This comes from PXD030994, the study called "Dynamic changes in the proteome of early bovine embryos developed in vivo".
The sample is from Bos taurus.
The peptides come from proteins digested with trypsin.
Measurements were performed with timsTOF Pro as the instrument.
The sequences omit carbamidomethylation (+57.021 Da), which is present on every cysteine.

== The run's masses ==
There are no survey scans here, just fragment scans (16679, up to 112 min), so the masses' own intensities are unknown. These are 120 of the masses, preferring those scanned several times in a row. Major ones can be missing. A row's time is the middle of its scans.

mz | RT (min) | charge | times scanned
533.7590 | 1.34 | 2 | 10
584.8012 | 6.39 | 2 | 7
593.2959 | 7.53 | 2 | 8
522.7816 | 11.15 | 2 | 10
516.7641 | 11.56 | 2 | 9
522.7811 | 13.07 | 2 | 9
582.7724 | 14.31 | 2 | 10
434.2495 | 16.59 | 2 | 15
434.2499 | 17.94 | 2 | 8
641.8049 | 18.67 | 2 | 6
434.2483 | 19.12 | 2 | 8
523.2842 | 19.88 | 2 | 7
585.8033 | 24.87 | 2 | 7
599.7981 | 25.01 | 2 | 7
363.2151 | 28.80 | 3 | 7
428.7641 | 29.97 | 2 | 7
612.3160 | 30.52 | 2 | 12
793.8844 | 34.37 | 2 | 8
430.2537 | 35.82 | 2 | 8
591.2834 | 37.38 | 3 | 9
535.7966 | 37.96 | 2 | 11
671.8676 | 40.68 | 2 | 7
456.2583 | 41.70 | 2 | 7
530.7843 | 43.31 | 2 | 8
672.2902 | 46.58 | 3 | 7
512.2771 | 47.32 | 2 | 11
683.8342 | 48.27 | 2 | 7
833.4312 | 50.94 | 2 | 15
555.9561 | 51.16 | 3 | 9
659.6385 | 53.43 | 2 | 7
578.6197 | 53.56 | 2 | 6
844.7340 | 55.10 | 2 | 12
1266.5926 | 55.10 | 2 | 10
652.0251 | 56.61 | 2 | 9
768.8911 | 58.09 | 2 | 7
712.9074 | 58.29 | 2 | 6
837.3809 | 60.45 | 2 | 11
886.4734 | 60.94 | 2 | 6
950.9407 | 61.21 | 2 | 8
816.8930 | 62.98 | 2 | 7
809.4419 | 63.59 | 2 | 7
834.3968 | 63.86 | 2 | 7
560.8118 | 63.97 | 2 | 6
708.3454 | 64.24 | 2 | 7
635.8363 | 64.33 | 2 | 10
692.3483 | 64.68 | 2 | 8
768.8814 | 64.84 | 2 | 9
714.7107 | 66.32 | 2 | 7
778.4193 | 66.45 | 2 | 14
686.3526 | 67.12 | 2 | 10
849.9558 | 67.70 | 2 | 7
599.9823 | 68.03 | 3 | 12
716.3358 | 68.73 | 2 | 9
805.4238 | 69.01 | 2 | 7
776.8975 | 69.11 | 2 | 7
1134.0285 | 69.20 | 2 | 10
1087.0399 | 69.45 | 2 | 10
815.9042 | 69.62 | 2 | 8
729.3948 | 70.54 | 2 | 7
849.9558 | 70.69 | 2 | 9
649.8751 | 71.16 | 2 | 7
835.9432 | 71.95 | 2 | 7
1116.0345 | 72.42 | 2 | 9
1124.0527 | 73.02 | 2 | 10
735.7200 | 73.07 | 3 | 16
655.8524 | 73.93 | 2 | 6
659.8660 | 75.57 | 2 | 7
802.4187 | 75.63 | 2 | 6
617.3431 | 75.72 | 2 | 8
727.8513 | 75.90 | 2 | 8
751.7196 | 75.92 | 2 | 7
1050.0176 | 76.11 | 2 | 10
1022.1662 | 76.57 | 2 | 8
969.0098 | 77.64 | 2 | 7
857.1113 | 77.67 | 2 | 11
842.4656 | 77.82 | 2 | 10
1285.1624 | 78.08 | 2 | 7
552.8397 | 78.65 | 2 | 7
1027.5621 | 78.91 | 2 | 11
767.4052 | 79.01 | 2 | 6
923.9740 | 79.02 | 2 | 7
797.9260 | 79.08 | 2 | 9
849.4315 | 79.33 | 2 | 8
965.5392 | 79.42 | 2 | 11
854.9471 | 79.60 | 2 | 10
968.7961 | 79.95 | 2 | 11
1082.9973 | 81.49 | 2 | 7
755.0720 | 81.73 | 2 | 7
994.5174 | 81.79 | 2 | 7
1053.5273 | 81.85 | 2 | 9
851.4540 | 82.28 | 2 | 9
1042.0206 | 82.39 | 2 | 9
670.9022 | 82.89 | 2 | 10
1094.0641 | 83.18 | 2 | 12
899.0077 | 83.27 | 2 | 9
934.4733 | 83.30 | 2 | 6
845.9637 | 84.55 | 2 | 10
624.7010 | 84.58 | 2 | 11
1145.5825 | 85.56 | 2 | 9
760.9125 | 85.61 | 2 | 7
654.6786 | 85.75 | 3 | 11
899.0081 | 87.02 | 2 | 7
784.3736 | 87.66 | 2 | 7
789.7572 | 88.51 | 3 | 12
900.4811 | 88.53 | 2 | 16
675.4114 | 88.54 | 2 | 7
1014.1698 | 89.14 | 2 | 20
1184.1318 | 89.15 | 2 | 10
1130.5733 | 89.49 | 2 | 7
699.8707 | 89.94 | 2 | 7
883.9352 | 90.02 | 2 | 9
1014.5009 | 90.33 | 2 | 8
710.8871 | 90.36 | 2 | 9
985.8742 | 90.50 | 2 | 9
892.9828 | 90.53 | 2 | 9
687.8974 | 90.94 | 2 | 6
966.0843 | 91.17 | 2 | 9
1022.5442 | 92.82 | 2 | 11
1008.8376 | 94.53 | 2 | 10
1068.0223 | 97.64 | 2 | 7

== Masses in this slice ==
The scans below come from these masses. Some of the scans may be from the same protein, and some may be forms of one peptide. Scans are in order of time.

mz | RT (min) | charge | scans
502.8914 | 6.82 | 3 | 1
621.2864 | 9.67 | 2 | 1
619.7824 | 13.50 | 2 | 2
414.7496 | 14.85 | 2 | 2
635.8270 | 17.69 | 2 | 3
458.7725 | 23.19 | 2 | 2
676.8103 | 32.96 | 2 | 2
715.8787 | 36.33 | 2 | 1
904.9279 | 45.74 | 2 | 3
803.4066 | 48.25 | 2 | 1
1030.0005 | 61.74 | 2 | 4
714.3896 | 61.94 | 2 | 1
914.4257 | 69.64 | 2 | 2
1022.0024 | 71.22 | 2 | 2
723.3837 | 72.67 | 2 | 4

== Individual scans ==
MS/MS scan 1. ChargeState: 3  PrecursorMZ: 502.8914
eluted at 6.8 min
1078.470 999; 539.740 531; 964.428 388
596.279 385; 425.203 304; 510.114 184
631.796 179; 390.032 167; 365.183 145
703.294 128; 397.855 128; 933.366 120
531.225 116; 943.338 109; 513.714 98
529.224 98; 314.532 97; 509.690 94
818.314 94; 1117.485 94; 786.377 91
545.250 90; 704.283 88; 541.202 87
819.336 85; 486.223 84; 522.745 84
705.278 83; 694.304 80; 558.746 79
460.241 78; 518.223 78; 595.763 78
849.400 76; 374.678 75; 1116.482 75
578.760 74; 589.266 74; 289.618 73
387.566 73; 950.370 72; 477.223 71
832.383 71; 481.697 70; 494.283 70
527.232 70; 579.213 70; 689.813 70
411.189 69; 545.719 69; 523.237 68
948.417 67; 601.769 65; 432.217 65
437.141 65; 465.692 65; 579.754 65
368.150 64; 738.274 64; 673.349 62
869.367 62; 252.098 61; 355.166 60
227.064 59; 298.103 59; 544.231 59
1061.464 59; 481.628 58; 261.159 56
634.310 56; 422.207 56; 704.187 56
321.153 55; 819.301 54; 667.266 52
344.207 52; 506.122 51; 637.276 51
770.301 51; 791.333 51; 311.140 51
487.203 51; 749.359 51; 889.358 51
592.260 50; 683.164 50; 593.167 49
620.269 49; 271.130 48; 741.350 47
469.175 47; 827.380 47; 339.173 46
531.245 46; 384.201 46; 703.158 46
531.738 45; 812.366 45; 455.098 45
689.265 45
Shortlist:
1) EDALNDTRDSENK | 99%
From: Clusterin (CLU, P17697)
Annotated peaks: 227.064 b2-H2O; 261.159 y2; 298.103 b3-H2O; 374.678 y6++; 397.855 y10+++; 411.189 b4-H2O; 425.203 y7++; 477.223 y4; 531.225 y9-NH3++; 539.740 y9++; 592.260 y5; 596.279 y10++; 631.796 y11++; 832.383 y7-NH3; 849.400 y7; 964.428 y8; 1061.464 y9-NH3; 1078.470 y9; 1117.485 b10

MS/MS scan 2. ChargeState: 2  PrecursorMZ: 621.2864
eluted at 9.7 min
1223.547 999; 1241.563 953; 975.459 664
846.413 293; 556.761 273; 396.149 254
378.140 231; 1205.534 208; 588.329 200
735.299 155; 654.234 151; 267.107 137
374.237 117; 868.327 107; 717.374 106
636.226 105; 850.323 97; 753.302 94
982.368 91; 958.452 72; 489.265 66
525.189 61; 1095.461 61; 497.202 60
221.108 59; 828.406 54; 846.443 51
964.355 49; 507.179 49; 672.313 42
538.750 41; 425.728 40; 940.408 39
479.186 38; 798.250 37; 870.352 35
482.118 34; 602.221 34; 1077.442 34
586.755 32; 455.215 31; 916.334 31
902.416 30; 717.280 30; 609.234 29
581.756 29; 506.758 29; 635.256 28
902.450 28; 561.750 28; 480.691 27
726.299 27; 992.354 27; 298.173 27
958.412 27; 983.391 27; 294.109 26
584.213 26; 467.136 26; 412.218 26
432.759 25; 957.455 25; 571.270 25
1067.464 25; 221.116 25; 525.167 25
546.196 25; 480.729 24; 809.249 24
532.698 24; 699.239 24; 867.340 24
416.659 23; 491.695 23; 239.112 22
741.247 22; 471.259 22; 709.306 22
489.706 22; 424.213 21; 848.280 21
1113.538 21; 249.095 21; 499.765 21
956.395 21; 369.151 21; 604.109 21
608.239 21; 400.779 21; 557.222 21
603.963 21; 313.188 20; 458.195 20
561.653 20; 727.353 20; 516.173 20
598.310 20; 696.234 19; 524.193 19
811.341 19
Shortlist:
1) EHEEEVDNLK | 99%
From: Unconventional myosin-Vb (MYO5B, A0A3Q1MKF2)
Annotated peaks: 239.112 a2; 249.095 b2-H2O; 267.107 b2; 374.237 y3; 378.140 b3-H2O; 396.149 b3; 471.259 y4-H2O; 489.265 y4; 507.179 b4-H2O; 525.189 b4; 556.761 y9++; 588.329 y5; 636.226 b5-H2O; 654.234 b5; 717.374 y6; 735.299 b6-H2O; 753.302 b6; 828.406 y7-H2O; 846.413 y7; 850.323 b7-H2O; 868.327 b7; 957.455 y8-H2O; 964.355 b8-H2O; 975.459 y8; 982.368 b8; 1067.464 a9; 1077.442 b9-H2O; 1095.461 b9; 1241.563 parent

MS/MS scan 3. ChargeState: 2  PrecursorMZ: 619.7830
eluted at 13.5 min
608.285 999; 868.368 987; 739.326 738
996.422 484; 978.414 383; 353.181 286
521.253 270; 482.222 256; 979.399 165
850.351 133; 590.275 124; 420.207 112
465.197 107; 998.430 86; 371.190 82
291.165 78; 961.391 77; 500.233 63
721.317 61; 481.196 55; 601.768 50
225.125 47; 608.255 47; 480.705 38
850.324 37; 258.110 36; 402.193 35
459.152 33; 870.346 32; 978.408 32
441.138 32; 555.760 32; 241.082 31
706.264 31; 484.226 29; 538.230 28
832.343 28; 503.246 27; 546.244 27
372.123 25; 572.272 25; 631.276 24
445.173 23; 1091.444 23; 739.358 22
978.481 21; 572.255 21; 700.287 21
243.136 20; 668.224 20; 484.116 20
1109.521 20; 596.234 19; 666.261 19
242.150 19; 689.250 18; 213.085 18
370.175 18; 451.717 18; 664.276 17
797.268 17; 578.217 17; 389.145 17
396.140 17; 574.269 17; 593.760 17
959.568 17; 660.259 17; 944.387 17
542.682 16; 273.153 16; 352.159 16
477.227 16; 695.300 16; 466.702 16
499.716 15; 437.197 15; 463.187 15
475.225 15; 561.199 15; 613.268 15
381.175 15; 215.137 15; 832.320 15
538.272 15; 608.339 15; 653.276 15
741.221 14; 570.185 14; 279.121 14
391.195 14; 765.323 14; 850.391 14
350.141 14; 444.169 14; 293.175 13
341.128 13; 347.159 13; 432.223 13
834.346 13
Shortlist:
1) ELQEMSTEGSK | 99%
From: Clusterin (CLU, P17697)
Annotated peaks: 215.137 a2; 225.125 b2-H2O; 242.150 internal LQ; 243.136 b2; 273.153 y3-H2O; 291.165 y3; 353.181 b3-H2O; 371.190 b3; 389.145 internal QEM; 402.193 y4-H2O; 420.207 y4; 482.222 b4-H2O; 500.233 b4; 503.246 y5-H2O; 521.253 y5; 590.275 y6-H2O; 608.285 y6; 613.268 b5-H2O; 631.276 b5; 700.287 b6-H2O; 721.317 y7-H2O; 739.326 y7; 850.351 y8-H2O; 868.368 y8; 978.414 y9-H2O; 979.399 y9-NH3; 996.422 y9; 1109.521 y10

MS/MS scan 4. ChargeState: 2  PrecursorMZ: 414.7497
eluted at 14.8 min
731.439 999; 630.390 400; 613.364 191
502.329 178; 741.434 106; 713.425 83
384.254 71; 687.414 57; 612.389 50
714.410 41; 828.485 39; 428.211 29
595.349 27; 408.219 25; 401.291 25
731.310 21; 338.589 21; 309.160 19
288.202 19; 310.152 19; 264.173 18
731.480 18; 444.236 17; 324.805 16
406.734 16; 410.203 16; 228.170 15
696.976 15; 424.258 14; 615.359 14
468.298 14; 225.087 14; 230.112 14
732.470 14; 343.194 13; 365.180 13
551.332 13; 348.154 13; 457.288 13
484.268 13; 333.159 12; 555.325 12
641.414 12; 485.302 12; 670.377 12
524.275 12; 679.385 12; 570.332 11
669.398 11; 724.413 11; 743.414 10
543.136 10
Shortlist:
1) PTQTLLR | 99%
From: Clusterin (CLU, P17697)
Annotated peaks: 230.112 internal TQ; 288.202 y2; 309.160 b3-H2O; 343.194 internal QTL; 384.254 y3-NH3; 401.291 y3; 410.203 b4-H2O; 428.211 b4; 485.302 y4-NH3; 502.329 y4; 524.275 b5-NH3; 612.389 y5-H2O; 613.364 y5-NH3; 630.390 y5; 713.425 y6-H2O; 714.410 y6-NH3; 731.439 y6; 828.485 parent

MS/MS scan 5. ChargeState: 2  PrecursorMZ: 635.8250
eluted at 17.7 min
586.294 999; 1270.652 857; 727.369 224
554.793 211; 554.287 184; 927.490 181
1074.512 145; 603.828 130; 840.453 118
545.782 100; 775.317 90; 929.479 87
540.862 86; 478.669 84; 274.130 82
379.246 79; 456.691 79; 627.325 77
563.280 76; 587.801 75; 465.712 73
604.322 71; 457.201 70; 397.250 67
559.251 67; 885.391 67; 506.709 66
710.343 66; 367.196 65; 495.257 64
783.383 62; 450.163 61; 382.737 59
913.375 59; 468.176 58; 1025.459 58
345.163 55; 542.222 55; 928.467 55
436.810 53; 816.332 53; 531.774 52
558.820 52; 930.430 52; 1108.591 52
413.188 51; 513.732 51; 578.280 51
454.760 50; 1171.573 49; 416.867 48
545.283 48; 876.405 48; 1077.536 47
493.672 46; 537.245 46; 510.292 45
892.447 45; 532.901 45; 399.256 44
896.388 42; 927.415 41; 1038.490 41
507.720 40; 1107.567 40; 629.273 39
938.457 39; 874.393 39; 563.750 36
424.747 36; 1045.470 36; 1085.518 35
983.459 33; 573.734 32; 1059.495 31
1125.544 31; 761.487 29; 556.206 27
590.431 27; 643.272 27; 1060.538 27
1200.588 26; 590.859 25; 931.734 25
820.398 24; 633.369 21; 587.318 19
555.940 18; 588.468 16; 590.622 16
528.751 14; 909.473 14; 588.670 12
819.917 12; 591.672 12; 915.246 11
Shortlist:
1) VPM(+15.99)SLNSEHLK | 99%
From: BPI fold-containing family B member 1 (BPIFB1, Q8SPF8)
Annotated peaks: 367.196 b4-CH4SO; 379.246 y3-H2O; 397.250 y3; 413.188 b4-H2O; 528.751 y9-H2O++; 554.287 y10-CH4SO++; 554.793 y10-CH4SO++ 13C; 559.251 internal PM(+15.99)SLN; 586.294 y10++; 603.828 parent-CH4SO++; 710.343 y6-NH3; 727.369 y6; 840.453 y7; 874.393 b8; 909.473 y8-H2O; 927.490 y8; 1060.538 b10-CH4SO; 1074.512 y9; 1107.567 y10-CH4SO; 1171.573 y10

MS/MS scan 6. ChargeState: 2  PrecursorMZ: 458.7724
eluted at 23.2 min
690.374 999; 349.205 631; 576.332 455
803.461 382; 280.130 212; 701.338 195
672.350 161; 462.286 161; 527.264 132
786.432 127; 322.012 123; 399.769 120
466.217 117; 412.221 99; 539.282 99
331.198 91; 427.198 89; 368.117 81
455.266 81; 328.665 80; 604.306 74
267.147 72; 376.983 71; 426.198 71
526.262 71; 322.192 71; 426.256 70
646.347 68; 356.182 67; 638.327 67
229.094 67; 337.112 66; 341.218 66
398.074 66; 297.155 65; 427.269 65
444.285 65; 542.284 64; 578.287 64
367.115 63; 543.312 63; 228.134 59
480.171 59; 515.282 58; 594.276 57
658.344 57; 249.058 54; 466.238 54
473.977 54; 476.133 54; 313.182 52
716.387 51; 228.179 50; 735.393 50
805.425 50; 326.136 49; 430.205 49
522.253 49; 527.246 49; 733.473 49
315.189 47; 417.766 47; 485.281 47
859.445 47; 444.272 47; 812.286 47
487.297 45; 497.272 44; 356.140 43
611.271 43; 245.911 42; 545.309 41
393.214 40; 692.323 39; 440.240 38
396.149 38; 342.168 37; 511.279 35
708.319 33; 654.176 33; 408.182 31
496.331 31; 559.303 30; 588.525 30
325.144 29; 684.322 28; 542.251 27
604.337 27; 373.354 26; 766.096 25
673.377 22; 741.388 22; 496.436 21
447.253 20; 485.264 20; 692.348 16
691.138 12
Shortlist:
1) LLNNITTK | 98%
From: BPI fold-containing family B member 1 (BPIFB1, Q8SPF8)
Annotated peaks: 331.198 y3-H2O; 341.218 b3; 349.205 y3; 444.285 y4-H2O; 455.266 b4; 462.286 y4; 559.303 y5-NH3; 576.332 y5; 690.374 y6; 786.432 y7-NH3; 803.461 y7

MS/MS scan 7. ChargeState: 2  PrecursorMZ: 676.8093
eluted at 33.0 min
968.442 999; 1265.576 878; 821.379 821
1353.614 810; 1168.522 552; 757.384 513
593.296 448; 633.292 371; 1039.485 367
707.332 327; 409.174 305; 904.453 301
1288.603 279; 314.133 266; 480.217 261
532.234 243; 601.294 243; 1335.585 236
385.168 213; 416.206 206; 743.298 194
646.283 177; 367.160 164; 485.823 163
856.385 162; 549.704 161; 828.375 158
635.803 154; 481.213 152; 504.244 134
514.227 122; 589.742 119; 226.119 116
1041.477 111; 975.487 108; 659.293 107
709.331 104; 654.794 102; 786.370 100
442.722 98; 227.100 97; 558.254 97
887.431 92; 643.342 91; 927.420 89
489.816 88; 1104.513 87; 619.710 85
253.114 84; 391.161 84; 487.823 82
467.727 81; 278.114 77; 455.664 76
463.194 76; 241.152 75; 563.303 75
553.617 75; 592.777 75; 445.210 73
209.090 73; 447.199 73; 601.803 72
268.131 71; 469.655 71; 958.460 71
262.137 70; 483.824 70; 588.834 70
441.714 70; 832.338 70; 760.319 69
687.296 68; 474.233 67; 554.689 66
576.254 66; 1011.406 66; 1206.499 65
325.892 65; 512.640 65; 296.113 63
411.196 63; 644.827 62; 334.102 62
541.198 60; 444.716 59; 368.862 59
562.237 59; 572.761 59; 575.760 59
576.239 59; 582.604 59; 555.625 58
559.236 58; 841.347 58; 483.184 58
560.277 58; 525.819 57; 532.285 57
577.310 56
Shortlist:
1) SPEAFNNLAM(+15.99)DK | 99%
From: Sodium-dependent phosphate transport protein 2B (SLC34A2, F1N6D4)
Annotated peaks: 209.090 internal PE-H2O; 227.100 internal PE; 262.137 y2; 314.133 b3; 334.102 internal AM(+15.99)D; 367.160 b4-H2O; 385.168 b4; 391.161 y3-H2O; 409.174 y3; 411.196 y7++; 447.199 internal AFNN; 480.217 y4; 504.244 a5; 514.227 b5-H2O; 532.234 b5; 575.760 y10-H2O++; 576.254 y10-NH3++; 593.296 y5; 601.294 y11-CH4SO++; 633.292 y11++; 646.283 b6; 707.332 y6; 743.298 b7-NH3; 757.384 y7-CH4SO; 760.319 b7; 821.379 y7; 856.385 b8-NH3; 904.453 y8-CH4SO; 927.420 b9-NH3; 968.442 y8; 975.487 y9-CH4SO; 1039.485 y9; 1168.522 y10; 1206.499 b11; 1265.576 y11

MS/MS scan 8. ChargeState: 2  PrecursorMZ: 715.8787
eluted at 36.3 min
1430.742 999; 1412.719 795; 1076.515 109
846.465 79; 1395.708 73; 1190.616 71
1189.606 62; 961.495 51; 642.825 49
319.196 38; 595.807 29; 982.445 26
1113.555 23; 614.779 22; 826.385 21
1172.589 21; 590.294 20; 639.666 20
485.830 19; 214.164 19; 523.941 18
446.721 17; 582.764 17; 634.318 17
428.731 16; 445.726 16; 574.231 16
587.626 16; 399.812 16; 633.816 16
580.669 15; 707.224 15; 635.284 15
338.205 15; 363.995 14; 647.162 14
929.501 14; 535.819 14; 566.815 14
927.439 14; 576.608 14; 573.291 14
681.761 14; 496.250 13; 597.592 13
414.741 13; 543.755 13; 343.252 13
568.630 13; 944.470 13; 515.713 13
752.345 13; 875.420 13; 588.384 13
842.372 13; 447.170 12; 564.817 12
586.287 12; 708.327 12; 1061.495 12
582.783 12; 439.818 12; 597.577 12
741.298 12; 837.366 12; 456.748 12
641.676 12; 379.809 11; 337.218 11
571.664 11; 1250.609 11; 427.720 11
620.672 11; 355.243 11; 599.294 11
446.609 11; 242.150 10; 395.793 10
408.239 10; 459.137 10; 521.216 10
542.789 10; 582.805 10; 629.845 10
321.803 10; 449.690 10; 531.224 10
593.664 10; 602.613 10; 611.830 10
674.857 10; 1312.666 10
Shortlist:
1) QLLDDEERLTAK | 99%
From: Extended synaptotagmin-1 (ESYT1, A0AAF6DMB5)
Annotated peaks: 242.150 b2; 319.196 y3; 338.205 b3-NH3; 588.384 y5; 633.816 b11-H2O++; 634.318 b11-NH3++; 642.825 b11++; 846.465 y7; 944.470 y8-NH3; 961.495 y8; 982.445 b8-NH3; 1076.515 y9; 1172.589 y10-NH3; 1189.606 y10; 1190.616 y10 13C; 1430.742 parent

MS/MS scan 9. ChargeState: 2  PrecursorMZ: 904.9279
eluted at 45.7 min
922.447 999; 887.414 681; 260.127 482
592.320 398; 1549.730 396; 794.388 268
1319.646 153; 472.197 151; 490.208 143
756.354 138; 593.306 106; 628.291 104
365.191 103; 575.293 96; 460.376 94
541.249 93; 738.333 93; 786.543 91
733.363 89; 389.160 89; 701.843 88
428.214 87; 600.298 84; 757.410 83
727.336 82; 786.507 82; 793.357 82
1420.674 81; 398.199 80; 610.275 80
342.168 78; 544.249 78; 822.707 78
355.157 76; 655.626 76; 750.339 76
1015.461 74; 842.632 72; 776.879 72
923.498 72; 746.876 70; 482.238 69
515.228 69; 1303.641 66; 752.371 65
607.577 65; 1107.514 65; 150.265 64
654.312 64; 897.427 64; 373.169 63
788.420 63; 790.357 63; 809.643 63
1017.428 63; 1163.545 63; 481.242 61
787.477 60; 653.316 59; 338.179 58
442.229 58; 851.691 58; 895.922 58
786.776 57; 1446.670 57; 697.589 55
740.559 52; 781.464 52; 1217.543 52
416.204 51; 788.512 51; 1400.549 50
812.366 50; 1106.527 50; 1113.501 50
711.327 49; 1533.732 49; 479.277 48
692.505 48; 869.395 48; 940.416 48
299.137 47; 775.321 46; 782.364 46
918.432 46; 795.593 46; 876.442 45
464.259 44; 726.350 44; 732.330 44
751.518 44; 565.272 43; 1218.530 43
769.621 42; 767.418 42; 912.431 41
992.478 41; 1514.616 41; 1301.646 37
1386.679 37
Shortlist: no confident match

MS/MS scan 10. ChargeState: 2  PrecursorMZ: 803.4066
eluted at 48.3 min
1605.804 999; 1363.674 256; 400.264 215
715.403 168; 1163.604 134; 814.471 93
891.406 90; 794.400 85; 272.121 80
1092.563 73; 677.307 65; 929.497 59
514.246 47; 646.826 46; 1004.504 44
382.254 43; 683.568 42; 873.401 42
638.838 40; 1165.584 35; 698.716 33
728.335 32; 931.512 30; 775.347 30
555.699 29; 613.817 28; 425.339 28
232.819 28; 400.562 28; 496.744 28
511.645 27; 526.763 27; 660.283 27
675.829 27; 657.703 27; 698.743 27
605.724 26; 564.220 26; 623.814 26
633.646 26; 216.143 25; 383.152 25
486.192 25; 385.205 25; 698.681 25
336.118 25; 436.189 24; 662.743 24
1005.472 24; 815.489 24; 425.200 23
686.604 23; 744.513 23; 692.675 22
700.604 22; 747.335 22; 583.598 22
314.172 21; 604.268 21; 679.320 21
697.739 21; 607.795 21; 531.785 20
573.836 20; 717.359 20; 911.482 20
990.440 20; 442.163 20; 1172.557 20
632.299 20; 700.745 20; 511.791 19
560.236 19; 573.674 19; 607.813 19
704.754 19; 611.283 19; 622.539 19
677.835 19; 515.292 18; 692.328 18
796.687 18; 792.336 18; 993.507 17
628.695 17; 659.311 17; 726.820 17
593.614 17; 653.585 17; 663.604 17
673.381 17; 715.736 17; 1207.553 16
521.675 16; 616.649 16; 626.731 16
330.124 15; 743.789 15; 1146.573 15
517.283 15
Shortlist:
1) EIAEAYDVLSDPRK | 99%
From: DnaJ homolog subfamily B member 1 (DNAJB1, Q3MI00)
Annotated peaks: 272.121 internal AEA; 314.172 b3; 382.254 y3-H2O; 385.205 internal IAEA; 400.264 y3; 425.200 b4-H2O; 514.246 b5; 515.292 y4; 646.826 y11++; 659.311 b6-H2O; 677.307 b6; 715.403 y6; 792.336 b7; 794.400 parent-H2O++; 814.471 y7; 873.401 b8-H2O; 891.406 b8; 911.482 y8-H2O; 929.497 y8; 1004.504 b9; 1092.563 y9; 1146.573 y10-NH3; 1163.604 y10; 1363.674 y12; 1605.804 parent

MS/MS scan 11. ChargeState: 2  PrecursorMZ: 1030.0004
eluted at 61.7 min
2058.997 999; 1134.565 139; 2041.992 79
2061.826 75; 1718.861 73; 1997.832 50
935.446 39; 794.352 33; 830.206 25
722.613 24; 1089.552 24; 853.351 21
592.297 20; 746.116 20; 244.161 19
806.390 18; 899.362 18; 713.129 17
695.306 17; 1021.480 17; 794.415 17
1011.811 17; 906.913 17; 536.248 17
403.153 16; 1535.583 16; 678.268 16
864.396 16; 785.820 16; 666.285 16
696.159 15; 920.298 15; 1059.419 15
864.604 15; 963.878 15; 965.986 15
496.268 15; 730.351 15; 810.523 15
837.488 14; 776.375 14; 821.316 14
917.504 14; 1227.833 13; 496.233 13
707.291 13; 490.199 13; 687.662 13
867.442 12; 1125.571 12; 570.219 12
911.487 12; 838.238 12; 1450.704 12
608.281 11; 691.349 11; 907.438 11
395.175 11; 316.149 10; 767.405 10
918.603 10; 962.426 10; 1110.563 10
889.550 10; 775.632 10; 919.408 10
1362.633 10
Shortlist:
1) EPNPM(+15.99)VQLSIQDVTQESK | 90%
From: Extended synaptotagmin-1 (ESYT1, A0AAF6DMB5)
Annotated peaks: 592.297 y5; 666.285 b6-H2O; 691.349 y6; 794.352 b7-H2O; 806.390 y7; 907.438 b8-H2O; 1021.480 parent-NH3++; 1125.571 b10; 1134.565 y10; 1450.704 b13-NH3; 1718.861 y15; 2058.997 parent

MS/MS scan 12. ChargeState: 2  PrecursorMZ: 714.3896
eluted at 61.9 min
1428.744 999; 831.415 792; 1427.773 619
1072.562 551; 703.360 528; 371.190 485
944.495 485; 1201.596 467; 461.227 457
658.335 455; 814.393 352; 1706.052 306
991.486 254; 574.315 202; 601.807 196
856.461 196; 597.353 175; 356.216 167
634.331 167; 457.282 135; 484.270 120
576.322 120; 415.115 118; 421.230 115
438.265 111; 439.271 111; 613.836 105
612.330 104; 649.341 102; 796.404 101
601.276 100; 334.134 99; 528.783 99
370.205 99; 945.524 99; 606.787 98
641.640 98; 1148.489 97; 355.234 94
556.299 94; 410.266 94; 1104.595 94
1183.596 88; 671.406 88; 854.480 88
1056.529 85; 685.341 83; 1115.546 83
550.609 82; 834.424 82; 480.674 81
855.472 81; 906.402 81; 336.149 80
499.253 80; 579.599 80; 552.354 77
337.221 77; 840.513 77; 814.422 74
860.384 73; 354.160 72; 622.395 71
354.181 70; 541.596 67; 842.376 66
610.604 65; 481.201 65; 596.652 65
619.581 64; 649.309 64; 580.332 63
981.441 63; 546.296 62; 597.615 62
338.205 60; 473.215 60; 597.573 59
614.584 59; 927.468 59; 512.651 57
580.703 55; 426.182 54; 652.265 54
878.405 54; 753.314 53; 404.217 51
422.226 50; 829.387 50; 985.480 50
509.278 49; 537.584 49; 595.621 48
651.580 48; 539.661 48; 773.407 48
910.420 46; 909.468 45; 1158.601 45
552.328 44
Shortlist:
1) LLEQLQELGQEK | 99%
From: GRIP1 associated protein 1 (GRIPAP1, A0A3Q1N3E6)
Annotated peaks: 338.205 b3-H2O; 356.216 b3; 370.205 internal QLQ; 371.190 internal LEQ; 404.217 y3; 461.227 y4; 484.270 b4; 556.299 y5-H2O; 574.315 y5; 580.332 b5-NH3; 597.353 b5; 649.341 y11-NH3++; 685.341 y6-H2O; 703.360 y6; 814.393 y7-NH3; 831.415 y7; 927.468 y8-NH3; 944.495 y8; 1072.562 y9; 1183.596 y10-H2O; 1201.596 y10

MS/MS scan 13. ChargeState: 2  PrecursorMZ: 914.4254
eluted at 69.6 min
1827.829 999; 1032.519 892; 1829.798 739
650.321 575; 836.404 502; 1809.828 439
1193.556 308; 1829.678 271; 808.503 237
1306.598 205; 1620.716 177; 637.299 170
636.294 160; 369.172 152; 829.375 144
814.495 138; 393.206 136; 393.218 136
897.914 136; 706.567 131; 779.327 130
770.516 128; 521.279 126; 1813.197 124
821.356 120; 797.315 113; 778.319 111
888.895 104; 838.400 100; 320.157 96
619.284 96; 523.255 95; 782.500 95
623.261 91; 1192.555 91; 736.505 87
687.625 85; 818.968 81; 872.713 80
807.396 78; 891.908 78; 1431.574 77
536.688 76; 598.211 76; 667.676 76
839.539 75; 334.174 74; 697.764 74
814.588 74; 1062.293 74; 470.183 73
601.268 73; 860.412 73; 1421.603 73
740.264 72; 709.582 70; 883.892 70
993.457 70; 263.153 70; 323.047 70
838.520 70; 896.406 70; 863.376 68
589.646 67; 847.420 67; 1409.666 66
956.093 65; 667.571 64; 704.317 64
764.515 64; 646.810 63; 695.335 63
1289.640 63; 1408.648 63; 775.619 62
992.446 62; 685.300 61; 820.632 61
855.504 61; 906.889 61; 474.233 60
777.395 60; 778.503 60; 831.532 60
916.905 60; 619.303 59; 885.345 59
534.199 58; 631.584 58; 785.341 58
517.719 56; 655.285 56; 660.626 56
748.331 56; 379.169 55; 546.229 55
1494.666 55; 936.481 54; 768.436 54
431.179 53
Shortlist:
1) AVYSTNCPVWEQAFR | 99%
From: Extended synaptotagmin-1 (ESYT1, A0AAF6DMB5)
Annotated peaks: 334.174 b3; 393.218 y3; 521.279 y4; 636.294 b6; 650.321 y5; 704.317 y11++; 778.319 b7-H2O; 829.375 y13++; 836.404 y6; 992.446 b9; 993.457 b9 13C; 1032.519 y8; 1192.555 y9; 1306.598 y10; 1494.666 y12; 1827.829 parent

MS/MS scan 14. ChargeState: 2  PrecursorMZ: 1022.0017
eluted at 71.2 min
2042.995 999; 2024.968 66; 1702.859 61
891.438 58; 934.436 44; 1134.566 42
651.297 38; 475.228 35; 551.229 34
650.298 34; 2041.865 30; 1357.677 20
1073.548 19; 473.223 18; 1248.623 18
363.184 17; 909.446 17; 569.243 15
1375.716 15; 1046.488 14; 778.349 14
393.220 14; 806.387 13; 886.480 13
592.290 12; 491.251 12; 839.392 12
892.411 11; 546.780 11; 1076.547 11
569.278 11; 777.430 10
Relative to scan 11, this peptide measures about 16.00 Da lighter. Recurring here: scan 11's y5, y7 and y10. Moved by the same mass: scan 11's y15 to 1702.859.
Shortlist:
1) EPNPMVQLSIQDVTQESK | 99%
From: Extended synaptotagmin-1 (ESYT1, A0AAF6DMB5)
Annotated peaks: 363.184 y3; 491.251 y4; 551.229 b5-H2O; 569.243 b5; 592.290 y5; 650.298 b6-H2O; 778.349 b7-H2O; 806.387 y7; 891.438 b8-H2O; 892.411 b8-NH3; 909.446 b8; 934.436 y8; 1134.566 y10; 1357.677 y12-H2O; 1375.716 y12; 1702.859 y15; 2042.995 parent

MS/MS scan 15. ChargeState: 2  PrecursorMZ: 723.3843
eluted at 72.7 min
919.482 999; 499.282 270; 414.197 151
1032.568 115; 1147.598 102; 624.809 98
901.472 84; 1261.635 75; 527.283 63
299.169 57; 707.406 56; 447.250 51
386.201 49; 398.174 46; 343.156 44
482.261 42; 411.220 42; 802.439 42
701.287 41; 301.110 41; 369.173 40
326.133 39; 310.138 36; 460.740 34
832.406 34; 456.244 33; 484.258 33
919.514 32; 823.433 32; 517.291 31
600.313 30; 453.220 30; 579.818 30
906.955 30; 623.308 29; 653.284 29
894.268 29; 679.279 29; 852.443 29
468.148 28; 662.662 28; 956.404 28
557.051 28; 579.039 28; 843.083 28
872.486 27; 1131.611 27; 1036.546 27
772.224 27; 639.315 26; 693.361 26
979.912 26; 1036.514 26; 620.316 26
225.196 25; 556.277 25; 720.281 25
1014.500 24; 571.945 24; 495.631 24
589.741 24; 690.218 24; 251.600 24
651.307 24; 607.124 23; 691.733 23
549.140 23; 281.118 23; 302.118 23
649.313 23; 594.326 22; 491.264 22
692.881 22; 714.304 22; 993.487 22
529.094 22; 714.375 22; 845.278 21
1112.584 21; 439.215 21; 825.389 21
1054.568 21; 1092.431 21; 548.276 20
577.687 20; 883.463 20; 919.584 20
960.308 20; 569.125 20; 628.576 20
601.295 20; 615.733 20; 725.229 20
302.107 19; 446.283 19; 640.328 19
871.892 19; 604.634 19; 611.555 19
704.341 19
Shortlist:
1) LANDLPDLFQTAK | 99%
From: Tight junction protein 2 (TJP2, A0A3Q1NJS7)
Annotated peaks: 299.169 b3; 386.201 a4; 414.197 b4; 447.250 y4; 499.282 a5; 527.283 b5; 594.326 y5; 601.295 internal PDLFQ; 707.406 y6; 714.375 parent-H2O++; 852.443 b8; 901.472 y8-H2O; 919.482 y8; 1032.568 y9; 1147.598 y10; 1261.635 y11

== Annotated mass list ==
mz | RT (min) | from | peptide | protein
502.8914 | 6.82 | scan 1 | EDALNDTRDSENK | CLU
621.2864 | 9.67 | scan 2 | EHEEEVDNLK | MYO5B
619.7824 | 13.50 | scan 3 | ELQEMSTEGSK | CLU
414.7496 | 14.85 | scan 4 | PTQTLLR | CLU
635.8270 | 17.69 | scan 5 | VPM(+15.99)SLNSEHLK | BPIFB1
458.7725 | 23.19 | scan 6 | LLNNITTK | BPIFB1
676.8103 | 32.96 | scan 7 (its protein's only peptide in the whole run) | SPEAFNNLAM(+15.99)DK | SLC34A2 (rests on one peptide)
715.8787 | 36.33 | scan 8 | QLLDDEERLTAK | ESYT1
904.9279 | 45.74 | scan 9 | unassigned | -
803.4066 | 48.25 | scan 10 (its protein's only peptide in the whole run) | EIAEAYDVLSDPRK | DNAJB1 (rests on one peptide)
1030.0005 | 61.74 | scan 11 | EPNPM(+15.99)VQLSIQDVTQESK | ESYT1
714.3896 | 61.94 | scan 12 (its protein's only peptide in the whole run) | LLEQLQELGQEK | GRIPAP1 (rests on one peptide)
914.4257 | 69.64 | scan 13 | AVYSTNCPVWEQAFR | ESYT1
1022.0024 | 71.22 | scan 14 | EPNPMVQLSIQDVTQESK | ESYT1
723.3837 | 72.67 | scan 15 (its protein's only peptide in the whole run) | LANDLPDLFQTAK | TJP2 (rests on one peptide)

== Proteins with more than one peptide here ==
- Scans 1, 3 and 4: 3 peptides of Clusterin (CLU, P17697). These scans cover residues 24-34, 76-88 and 310-316 of its 439 residues.
- Scans 5 and 6: 2 peptides of BPI fold-containing family B member 1 (BPIFB1, Q8SPF8). These scans cover residues 219-229 and 419-426 of its 473 residues.
- Scans 8, 11, 13 and 14: 3 peptides of Extended synaptotagmin-1 (ESYT1, A0AAF6DMB5). These scans cover residues 111-122 and 512-544 of its 1116 residues.